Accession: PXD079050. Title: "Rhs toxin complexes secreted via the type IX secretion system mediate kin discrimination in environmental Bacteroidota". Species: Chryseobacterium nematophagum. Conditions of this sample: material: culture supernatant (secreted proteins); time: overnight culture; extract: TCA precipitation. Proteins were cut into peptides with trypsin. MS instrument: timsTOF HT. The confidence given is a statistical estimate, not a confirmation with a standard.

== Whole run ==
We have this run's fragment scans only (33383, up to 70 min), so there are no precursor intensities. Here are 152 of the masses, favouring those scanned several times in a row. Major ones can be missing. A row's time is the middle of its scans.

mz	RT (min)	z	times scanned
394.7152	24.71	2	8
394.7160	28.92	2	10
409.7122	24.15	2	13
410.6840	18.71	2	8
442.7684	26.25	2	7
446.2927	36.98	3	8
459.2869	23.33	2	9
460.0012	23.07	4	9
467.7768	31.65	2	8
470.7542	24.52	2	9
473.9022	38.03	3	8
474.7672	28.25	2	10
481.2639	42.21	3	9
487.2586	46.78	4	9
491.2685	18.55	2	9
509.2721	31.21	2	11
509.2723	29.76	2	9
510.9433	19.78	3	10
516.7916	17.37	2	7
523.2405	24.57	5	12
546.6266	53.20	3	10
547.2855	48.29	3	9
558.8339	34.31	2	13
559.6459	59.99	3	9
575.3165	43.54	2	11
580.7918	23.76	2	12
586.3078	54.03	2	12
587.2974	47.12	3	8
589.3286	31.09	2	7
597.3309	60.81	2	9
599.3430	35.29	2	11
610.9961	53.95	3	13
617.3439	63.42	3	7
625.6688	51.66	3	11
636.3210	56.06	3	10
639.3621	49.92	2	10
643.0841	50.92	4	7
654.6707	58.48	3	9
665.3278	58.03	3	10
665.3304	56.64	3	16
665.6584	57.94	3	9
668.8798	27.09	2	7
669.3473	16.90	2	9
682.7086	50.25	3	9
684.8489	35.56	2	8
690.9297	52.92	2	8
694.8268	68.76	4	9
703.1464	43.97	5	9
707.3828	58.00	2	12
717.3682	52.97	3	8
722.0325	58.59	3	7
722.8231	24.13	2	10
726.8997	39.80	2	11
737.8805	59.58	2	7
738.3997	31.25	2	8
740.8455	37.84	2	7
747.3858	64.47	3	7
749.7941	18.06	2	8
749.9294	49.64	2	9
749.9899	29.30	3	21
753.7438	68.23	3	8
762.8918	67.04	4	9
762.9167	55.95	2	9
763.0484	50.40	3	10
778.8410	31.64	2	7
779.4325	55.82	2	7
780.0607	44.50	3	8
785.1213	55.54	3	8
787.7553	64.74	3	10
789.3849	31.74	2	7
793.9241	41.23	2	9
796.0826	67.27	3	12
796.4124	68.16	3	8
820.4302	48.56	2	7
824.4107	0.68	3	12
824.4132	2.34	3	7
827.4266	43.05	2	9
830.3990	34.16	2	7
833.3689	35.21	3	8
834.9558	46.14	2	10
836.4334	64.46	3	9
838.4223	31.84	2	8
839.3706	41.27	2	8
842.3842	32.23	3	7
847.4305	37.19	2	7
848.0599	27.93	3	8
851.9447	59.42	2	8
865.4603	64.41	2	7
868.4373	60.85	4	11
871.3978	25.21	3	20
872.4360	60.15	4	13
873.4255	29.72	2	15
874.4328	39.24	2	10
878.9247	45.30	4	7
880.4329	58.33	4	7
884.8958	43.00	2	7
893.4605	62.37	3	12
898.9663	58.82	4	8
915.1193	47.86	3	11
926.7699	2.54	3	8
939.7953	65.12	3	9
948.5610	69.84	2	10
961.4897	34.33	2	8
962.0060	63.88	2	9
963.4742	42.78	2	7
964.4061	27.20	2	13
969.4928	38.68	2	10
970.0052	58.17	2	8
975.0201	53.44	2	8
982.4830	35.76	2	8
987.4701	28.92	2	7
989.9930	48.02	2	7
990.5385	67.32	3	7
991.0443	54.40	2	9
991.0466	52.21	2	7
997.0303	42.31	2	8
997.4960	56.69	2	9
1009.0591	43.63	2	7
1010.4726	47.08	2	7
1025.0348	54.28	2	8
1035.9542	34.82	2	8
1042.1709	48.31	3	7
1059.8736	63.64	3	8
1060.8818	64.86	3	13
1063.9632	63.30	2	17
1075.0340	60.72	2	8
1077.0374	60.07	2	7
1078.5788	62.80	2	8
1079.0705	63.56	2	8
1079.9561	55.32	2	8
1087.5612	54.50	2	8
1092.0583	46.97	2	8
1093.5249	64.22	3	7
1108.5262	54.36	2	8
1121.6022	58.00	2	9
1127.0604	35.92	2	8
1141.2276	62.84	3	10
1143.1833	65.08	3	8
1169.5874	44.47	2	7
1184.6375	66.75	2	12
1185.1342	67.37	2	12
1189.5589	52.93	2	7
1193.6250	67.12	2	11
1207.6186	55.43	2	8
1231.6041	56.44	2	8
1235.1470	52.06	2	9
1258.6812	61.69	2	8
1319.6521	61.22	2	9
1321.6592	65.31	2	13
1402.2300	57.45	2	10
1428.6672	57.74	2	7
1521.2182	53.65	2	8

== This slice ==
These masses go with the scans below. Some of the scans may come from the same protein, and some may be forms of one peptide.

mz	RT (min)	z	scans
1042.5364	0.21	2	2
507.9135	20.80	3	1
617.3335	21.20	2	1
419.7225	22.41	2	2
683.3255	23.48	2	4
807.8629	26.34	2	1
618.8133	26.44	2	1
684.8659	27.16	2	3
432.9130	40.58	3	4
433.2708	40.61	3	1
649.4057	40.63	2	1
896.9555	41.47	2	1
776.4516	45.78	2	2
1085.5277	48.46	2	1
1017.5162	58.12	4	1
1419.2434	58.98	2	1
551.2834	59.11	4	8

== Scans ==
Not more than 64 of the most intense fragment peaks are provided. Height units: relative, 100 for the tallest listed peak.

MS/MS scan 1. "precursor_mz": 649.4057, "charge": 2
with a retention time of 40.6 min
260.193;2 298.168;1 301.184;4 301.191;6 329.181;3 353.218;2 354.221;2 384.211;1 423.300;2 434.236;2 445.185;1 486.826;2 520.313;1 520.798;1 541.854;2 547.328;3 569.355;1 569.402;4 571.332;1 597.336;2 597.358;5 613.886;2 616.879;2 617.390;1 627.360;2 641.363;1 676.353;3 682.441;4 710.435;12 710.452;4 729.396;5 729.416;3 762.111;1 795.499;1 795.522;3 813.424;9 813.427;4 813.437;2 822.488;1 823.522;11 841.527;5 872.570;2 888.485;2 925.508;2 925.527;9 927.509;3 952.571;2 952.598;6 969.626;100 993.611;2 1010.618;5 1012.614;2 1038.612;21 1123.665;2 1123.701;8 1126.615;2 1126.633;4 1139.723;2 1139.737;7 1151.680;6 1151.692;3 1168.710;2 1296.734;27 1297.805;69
Fragment assignments:
ion	m/z
y2	260.193
y5	569.402
y7	872.570
y8	969.626
y9^2	541.854
y10	1139.737
y11^2	613.886
b4	329.181
b7	729.396
b9	925.527
b10	1038.612
b11	1151.692
y8-17	952.598
a10	1010.618
a11	1123.701
prec	1297.805
int(PFRPVL)	710.435
Match: ASGIPFRPVLIK (99%)

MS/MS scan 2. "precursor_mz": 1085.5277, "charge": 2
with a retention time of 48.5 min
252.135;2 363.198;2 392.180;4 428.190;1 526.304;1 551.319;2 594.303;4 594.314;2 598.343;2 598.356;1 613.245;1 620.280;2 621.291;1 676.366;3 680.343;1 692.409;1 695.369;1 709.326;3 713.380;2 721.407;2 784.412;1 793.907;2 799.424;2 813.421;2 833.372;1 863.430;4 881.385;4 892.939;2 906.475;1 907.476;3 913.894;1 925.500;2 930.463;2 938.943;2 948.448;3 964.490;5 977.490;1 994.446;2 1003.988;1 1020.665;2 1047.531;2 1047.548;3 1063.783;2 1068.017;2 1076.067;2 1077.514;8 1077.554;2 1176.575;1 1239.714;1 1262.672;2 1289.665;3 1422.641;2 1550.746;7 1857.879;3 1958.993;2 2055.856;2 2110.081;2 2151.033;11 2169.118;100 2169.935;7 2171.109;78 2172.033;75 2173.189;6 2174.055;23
Fragment assignments:
ion	m/z
y6	594.303
y7	709.326
y9	881.385
y10	994.446
y14	1422.641
y15	1550.746
y19^2	1003.988
b3	392.180
b7	863.430
b9	1047.531
b10	1176.575
b11	1289.665
y18-17^2	938.943
Match: YIDLDKDLAEIGDDAAYGGR (90%)

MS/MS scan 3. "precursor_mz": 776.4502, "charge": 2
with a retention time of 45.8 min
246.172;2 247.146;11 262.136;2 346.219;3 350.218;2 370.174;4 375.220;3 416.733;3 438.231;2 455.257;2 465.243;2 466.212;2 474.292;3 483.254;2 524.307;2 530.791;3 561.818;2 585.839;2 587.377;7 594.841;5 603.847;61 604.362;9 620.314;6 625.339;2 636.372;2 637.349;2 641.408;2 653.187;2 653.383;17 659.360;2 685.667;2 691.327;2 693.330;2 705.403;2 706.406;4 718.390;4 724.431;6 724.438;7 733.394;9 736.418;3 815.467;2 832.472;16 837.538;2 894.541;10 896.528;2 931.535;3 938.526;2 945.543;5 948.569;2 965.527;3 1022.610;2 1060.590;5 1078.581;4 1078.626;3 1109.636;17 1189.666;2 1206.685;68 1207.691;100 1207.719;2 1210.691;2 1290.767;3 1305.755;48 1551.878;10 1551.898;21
Fragment assignments:
ion	m/z
y2	262.136
y3	375.220
y4	474.292
y5	587.377
y6	724.438
y8	894.541
y9	1022.610
y10	1109.636
y11	1206.685
y11^2	603.847
y12	1305.755
y12^2	653.383
b2	247.146
b3	346.219
b9	965.527
b12	1290.767
y11-17	1189.666
y11-18^2	594.841
b10-18	1060.590
prec	1551.898
int(HLV)	350.218
int(PSQG)	370.174
int(PSQGI)	483.254
int(PSQGIH)	620.314
y11 13C	1207.691
Match: FVVPSQGIHLVLDK (99%)

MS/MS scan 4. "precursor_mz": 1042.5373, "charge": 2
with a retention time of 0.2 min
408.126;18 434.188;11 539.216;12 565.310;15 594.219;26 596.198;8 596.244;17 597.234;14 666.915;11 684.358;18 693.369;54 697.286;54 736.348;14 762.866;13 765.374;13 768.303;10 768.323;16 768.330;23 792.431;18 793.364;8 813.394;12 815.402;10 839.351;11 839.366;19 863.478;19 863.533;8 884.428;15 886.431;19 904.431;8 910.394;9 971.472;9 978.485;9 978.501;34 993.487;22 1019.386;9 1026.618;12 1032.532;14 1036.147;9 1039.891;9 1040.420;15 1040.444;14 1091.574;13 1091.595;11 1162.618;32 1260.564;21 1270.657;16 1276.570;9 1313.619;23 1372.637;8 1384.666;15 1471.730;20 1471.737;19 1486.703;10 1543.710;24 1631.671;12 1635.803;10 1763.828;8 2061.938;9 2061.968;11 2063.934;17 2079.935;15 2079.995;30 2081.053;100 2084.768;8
Fragment assignments:
ion	m/z
y4	565.310
y6	693.369
y7	792.431
y8	863.478
y9	978.501
y10	1091.574
y11	1162.618
y16	1635.803
b7	736.348
b10	993.487
b9-18	904.431
Match: SYVVASESVALDAVGAQYVR (90%)

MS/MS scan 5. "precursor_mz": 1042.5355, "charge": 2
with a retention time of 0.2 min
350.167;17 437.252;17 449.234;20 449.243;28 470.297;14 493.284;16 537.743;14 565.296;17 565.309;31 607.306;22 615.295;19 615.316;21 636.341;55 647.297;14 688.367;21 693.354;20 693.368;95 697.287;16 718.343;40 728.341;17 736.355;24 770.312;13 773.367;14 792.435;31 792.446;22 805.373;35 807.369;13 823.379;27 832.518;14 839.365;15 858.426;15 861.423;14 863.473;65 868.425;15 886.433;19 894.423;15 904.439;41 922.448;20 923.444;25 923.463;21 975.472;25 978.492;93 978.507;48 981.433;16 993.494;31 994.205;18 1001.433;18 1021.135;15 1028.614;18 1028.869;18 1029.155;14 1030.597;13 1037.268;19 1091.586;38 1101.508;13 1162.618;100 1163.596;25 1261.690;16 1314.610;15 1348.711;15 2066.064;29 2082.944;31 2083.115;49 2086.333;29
Same precursor as scan 4 and at about the same time. Recurring here: scan 4's b10, y4, y6, y7, y8, y9, y10 and y11.
Fragment assignments:
ion	m/z
y3	437.252
y4	565.309
y5	636.341
y6	693.368
y7	792.435
y8	863.473
y9	978.507
y10	1091.586
y11	1162.618
y12	1261.690
y13	1348.711
b3	350.167
b4	449.243
b6	607.306
b7	736.355
b8	823.379
b9	922.448
b10	993.494
b7-18	718.343
b8-18	805.373
b9-18	904.439
b10-18	975.472
Match: SYVVASESVALDAVGAQYVR (99%)

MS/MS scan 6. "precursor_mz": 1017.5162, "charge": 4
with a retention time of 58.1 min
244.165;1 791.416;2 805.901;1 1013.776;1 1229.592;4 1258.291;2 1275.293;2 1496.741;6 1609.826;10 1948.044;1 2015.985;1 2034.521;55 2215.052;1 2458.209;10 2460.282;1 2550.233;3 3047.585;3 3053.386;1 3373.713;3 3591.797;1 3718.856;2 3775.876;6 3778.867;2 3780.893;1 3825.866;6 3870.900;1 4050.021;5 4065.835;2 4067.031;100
Fragment assignments:
ion	m/z
y2	244.165
y22	2458.209
y22^2	1229.592
y31	3373.713
y34	3718.856
y35	3775.876
b14	1496.741
b15	1609.826
b19	1948.044
b35^3	1275.293
prec	4067.031
Match: YKGESEPIDLVAGHIPGAINIPFSENLDHNGYFLDPK (60%) or another sequence or form (40%)

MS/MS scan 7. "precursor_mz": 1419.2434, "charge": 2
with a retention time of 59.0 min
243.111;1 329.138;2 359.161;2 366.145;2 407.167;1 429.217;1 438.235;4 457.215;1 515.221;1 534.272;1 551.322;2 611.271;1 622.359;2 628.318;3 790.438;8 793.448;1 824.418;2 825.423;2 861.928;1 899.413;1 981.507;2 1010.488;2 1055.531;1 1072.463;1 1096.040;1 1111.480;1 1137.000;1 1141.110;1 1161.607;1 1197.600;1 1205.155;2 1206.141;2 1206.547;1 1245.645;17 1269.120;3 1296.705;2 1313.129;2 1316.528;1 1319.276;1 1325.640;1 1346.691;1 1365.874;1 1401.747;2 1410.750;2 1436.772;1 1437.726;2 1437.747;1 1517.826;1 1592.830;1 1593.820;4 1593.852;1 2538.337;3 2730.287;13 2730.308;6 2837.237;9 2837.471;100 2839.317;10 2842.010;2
Fragment assignments:
ion	m/z
y4	438.235
y5	551.322
y6	622.359
y8	790.438
y13	1245.645
y15	1401.747
y24^2	1141.110
y25^2	1205.155
y26	2538.337
b3	429.217
b5	628.318
b7	824.418
b9	1010.488
b15	1592.830
b5-17	611.271
prec-17^2	1410.750
prec	2837.471
Match: IWEQAPVDADVVIGVPDSGVPAAIGFSK (90%)

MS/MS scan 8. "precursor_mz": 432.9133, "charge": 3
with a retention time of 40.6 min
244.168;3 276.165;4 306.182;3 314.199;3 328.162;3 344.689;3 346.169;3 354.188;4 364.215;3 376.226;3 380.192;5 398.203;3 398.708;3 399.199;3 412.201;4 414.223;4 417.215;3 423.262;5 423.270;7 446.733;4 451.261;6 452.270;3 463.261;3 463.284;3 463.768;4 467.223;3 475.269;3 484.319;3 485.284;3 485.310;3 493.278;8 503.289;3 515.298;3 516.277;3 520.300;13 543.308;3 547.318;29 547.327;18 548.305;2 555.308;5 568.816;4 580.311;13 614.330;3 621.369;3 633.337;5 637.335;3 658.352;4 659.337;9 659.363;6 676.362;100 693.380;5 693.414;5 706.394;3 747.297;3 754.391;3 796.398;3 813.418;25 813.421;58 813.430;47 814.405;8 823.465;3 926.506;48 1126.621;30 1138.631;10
Fragment assignments:
ion	m/z
y7	813.418
y8	926.506
y10	1126.621
b5	484.319
y6-17	633.337
y7-17	796.398
y7-18^2	398.203
y10-17^2	555.308
y7-18^2 13C	398.708
Match: IGLSIYDFLAGK (70%) or another sequence or form (30%)

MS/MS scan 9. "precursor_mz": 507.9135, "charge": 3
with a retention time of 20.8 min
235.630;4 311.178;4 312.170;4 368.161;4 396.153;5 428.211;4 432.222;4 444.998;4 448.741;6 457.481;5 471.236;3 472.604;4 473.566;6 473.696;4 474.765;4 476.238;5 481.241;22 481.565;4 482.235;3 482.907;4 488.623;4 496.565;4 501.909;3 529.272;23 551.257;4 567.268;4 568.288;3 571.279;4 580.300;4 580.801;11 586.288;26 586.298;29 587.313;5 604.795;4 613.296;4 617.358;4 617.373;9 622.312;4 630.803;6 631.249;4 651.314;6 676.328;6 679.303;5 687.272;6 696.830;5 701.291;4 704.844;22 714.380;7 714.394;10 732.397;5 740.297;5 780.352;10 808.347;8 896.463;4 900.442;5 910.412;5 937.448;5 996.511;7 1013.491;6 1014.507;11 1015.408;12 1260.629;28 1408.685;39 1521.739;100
Fragment assignments:
ion	m/z
y5	617.373
y6	732.397
y8	996.511
y9^2	580.300
y10	1260.629
y10^2	630.803
y6-18	714.394
y9-18^2	571.279
y10-17^2	622.312
prec-18^3	501.909
prec	1521.739
Match: NFTYTYDKGEKR (90%)

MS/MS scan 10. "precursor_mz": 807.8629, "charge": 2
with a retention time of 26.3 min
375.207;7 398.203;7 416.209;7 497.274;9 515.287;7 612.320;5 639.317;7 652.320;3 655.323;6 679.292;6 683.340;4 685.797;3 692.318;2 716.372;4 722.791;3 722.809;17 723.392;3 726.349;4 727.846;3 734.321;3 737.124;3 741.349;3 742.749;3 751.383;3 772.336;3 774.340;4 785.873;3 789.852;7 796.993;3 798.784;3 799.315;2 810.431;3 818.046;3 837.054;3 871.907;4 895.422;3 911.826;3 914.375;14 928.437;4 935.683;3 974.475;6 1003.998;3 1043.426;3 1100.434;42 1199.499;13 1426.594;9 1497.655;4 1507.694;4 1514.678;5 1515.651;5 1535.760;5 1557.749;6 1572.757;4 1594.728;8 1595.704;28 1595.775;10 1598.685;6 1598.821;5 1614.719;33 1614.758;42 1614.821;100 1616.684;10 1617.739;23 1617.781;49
Fragment assignments:
ion	m/z
y5	639.317
y7	914.375
y8	1043.426
y9	1100.434
y10	1199.499
y12^2	679.292
y13^2	722.809
y14	1515.651
b5	416.209
b6	515.287
y13-18	1426.594
y14-18	1497.655
b5-18	398.203
b6-18	497.274
b8-18	683.340
prec	1614.719
Match: VASGTVGQ[+0.9840]C[+57.0215]DTSFER (99%)

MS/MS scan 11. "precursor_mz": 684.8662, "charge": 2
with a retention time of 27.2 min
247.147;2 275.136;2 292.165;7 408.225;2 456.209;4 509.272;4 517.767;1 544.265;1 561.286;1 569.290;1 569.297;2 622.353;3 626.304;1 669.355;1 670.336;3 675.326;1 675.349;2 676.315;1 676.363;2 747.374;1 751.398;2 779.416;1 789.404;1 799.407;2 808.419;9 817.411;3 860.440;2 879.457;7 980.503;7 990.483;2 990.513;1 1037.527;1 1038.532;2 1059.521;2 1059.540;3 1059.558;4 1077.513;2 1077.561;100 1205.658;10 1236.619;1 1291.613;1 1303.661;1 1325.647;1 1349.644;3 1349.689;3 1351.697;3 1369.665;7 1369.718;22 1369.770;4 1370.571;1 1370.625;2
Fragment assignments:
ion	m/z
y3	408.225
y4	509.272
y5	622.353
y6	751.398
y7	808.419
y8	879.457
y9	980.503
y10	1077.561
y11	1205.658
b2	292.165
b7	747.374
y10-18	1059.540
b2-17	275.136
int(PTAGE)	456.209
int(PTAGEI)	569.290
Match: YKPTAGEITFNK (99%)

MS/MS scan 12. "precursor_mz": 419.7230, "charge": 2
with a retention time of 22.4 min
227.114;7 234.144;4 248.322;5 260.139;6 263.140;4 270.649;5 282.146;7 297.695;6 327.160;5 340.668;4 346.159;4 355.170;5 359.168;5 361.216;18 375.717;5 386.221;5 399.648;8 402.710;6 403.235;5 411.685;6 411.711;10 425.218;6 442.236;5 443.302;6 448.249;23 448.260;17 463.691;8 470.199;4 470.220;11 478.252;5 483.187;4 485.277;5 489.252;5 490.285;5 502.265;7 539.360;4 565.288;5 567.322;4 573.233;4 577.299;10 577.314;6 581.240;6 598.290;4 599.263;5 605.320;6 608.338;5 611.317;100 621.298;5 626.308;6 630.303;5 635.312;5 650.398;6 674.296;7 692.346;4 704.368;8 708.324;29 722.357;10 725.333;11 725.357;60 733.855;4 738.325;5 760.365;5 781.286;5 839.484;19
Fragment assignments:
ion	m/z
y3	361.216
y4	448.249
y5	611.317
y6	725.357
b5	577.299
y6-17	708.324
Match: LNYSVSR (90%)

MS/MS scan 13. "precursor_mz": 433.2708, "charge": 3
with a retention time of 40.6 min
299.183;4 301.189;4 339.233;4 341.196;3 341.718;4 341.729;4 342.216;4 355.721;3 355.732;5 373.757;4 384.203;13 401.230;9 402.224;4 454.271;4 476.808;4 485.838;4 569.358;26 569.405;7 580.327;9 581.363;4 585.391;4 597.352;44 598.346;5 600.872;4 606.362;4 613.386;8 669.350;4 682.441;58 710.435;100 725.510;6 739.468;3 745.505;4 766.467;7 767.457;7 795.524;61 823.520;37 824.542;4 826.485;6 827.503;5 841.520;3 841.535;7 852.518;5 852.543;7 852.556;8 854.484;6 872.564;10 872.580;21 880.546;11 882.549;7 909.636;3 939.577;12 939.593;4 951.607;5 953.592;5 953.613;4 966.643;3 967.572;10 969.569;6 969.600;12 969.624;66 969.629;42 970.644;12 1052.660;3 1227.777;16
Same neutral mass as scan 1, in a different charge state and at about the same time. The peaks in common include scan 1's y5, y7 and y8.
Fragment assignments:
ion	m/z
y5	569.405
y6	725.510
y7	872.564
y8	969.624
y8-17^2	476.808
Match: ASGIPFRPVLIK (90%)

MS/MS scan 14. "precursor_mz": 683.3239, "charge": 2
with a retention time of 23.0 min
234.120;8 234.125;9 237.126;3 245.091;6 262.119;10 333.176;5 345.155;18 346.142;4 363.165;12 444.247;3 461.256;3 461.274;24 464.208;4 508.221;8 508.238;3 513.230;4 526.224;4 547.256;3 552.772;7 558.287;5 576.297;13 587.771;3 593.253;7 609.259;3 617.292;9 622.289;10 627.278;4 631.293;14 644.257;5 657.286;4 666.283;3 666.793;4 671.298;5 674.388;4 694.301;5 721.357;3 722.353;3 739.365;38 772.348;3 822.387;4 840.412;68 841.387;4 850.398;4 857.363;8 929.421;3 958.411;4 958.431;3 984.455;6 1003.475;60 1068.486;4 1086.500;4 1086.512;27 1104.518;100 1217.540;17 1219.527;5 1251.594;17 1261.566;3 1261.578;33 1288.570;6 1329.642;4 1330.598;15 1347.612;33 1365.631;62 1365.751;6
Fragment assignments:
ion	m/z
y3	333.176
y4	461.274
y5	576.297
y6	739.365
y7	840.412
y8	1003.475
y9	1104.518
y9^2	552.772
y10	1251.594
b2	262.119
b3	363.165
b4	526.224
b5	627.278
b10	1219.527
y4-17	444.247
y5-18	558.287
y6-18	721.357
y7-18	822.387
y9-18	1086.512
y10-18^2	617.292
b2-17	245.091
b3-18	345.155
b3-17	346.142
b4-18	508.221
b5-18	609.259
a2	234.125
prec	1365.631
int(TYDK)	508.238
Match: NFTYTYDKGEK (99%)

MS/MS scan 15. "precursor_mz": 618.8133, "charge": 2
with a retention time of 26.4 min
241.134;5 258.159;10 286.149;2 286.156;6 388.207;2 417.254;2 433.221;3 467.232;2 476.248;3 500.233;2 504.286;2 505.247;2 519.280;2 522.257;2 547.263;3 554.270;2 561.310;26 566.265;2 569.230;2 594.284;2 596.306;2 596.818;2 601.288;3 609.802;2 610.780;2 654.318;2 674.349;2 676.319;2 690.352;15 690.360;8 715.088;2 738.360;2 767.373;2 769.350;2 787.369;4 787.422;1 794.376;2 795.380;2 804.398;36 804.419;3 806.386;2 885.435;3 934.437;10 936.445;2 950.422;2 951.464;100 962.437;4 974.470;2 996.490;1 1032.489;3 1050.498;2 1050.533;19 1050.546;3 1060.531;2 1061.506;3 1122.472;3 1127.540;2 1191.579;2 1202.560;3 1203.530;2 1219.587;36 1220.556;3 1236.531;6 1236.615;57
Fragment assignments:
ion	m/z
y4	417.254
y5	504.286
y6	561.310
y7	690.352
y8	804.398
y9	951.464
y10	1050.533
b2	286.156
b3	433.221
b4	547.263
b5	676.319
y8-17	787.369
y9-17	934.437
y9-18^2	467.232
a2	258.159
prec-18^2	609.802
prec	1236.615
Match: WVFNEGSGGKR (99%)

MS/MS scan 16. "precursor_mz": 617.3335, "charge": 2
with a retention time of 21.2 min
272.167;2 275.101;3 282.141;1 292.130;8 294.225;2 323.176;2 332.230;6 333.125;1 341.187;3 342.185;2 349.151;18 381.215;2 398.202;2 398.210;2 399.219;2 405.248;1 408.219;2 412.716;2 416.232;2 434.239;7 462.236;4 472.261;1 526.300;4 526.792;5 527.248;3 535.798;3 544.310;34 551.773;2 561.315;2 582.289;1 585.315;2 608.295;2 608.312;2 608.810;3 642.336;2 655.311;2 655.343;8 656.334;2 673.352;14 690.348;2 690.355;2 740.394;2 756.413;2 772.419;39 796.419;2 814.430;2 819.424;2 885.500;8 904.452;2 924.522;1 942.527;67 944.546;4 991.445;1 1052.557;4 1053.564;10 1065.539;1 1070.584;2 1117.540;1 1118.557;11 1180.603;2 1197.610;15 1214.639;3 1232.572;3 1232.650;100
Fragment assignments:
ion	m/z
y3	332.230
y5	544.310
y6	673.352
y7	772.419
y8	885.500
y9	942.527
y10	1070.584
y10^2	535.798
b2	292.130
b3	349.151
b4	462.236
b6	690.348
y5-18	526.300
y6-18	655.343
y9-18	924.522
y10-17	1053.564
y10-18^2	526.792
b2-17	275.101
a4	434.239
prec-17^2	608.810
int(PDKG)	398.202
Match: YQGIVEPDKGK (99%)

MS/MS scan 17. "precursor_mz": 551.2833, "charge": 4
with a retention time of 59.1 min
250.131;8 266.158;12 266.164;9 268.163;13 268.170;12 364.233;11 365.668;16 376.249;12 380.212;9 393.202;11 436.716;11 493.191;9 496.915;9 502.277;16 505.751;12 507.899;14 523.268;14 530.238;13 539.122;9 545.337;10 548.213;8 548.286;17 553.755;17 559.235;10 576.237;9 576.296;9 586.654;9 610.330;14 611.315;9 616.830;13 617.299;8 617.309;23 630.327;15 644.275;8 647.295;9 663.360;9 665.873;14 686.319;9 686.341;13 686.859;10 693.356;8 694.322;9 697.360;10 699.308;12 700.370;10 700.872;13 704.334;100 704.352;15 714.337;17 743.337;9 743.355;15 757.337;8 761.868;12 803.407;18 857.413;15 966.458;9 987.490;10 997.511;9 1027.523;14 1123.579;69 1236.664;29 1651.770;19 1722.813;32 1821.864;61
Fragment assignments: no assignments
Match: not identified

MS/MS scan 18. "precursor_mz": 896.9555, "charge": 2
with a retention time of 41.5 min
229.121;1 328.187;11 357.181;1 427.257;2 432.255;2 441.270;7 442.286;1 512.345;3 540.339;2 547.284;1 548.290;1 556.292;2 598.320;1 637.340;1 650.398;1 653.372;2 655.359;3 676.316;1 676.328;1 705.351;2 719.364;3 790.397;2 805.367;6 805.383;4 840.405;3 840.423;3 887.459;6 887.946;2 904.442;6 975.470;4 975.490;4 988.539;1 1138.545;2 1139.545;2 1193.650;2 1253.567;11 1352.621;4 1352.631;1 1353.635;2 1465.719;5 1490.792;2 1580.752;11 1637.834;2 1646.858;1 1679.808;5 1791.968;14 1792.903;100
Fragment assignments:
ion	m/z
y3	432.255
y4	547.284
y5	676.328
y6	805.367
y7	904.442
y8	975.470
y9	1138.545
y10	1253.567
y11	1352.631
y12	1465.719
y13	1580.752
y14	1679.808
y14^2	840.405
b3	328.187
b4	441.270
b5	540.339
b6	655.359
b9	988.539
a5	512.345
prec-18^2	887.946
prec	1792.903
int(VDLV)	427.257
y9 13C	1139.545
y11 13C	1353.635
Match: IVDLVDYAVEEDREK (99%)

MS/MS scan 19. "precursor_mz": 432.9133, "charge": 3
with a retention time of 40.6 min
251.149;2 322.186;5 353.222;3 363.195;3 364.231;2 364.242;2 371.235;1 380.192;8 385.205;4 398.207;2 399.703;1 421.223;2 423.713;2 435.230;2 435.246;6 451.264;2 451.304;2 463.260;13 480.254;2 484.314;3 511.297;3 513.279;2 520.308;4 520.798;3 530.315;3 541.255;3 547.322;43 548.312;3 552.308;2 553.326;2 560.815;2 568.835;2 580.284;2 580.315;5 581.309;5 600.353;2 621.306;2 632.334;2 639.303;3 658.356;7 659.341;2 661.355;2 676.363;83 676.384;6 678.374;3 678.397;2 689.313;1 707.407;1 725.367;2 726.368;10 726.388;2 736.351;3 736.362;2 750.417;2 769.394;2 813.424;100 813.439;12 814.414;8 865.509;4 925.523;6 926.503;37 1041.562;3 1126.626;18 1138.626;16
Fragment assignments:
ion	m/z
y7	813.424
y8	926.503
y10	1126.626
b4	371.235
b5	484.314
y6-18	632.334
y7-18^2	398.207
b4-18	353.222
Match: IGLSIYDFLAGK (60%) or another sequence or form (40%)

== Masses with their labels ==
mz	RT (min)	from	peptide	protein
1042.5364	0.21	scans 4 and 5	SYVVASESVALDAVGAQYVR	purF
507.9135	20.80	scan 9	NFTYTYDKGEKR	Lipocalin-like domain-containing protein (A0A3M7L5W8)
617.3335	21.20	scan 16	YQGIVEPDKGK	Lipocalin-like domain-containing protein (A0A3M7L5W8)
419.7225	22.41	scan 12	LNYSVSR	Type VI secretion system needle protein Hcp (A0A3M7TE71)
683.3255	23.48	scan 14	NFTYTYDKGEK	Lipocalin-like domain-containing protein (A0A3M7L5W8)
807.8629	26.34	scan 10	VASGTVGQ[+0.9840]C[+57.0215]DTSFER	Lipocalin-like domain-containing protein (A0A3M7L5W8)
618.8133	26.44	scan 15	WVFNEGSGGKR	Lipocalin-like domain-containing protein (A0A3M7L5W8)
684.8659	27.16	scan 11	YKPTAGEITFNK	Type VI secretion system needle protein Hcp (A0A3M7TE71)
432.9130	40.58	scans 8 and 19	IGLSIYDFLAGK (uncertain)	Glycerol-3-phosphate dehydrogenase/oxidase (A0A3M7LF01), if the peptide is right
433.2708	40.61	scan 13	ASGIPFRPVLIK	purF
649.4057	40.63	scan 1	ASGIPFRPVLIK	purF
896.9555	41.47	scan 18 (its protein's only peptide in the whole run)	IVDLVDYAVEEDREK	L-threonylcarbamoyladenylate synthase (A0A3M7TFX3) (rests on one peptide)
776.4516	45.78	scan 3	FVVPSQGIHLVLDK	Glycerol-3-phosphate dehydrogenase/oxidase (A0A3M7LF01)
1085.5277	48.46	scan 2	YIDLDKDLAEIGDDAAYGGR	Sulfurtransferase (A0A3M7LFI0)
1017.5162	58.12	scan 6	YKGESEPIDLVAGHIPGAINIPFSENLDHNGYFLDPK (uncertain)	Sulfurtransferase (A0A3M7LFI0), if the peptide is right
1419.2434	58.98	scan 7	IWEQAPVDADVVIGVPDSGVPAAIGFSK	purF
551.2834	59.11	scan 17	not assigned	-

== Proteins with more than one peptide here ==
- Scans 1, 4, 5, 7 and 13: 3 peptides of Amidophosphoribosyltransferase (purF, A0A3M7LF32). These scans cover residues 232-251 and 314-353 of its 499 residues.
- Scans 9, 10, 14, 15 and 16: 5 peptides of Lipocalin-like domain-containing protein (D1632_17625, A0A3M7L5W8). These scans cover residues 67-77, 81-107 and 112-122 of its 156 residues.
- Scans 11 and 12: 2 peptides of Type VI secretion system needle protein Hcp (D1631_07655, A0A3M7TE71). These scans cover residues 23-29 and 67-78 of its 135 residues.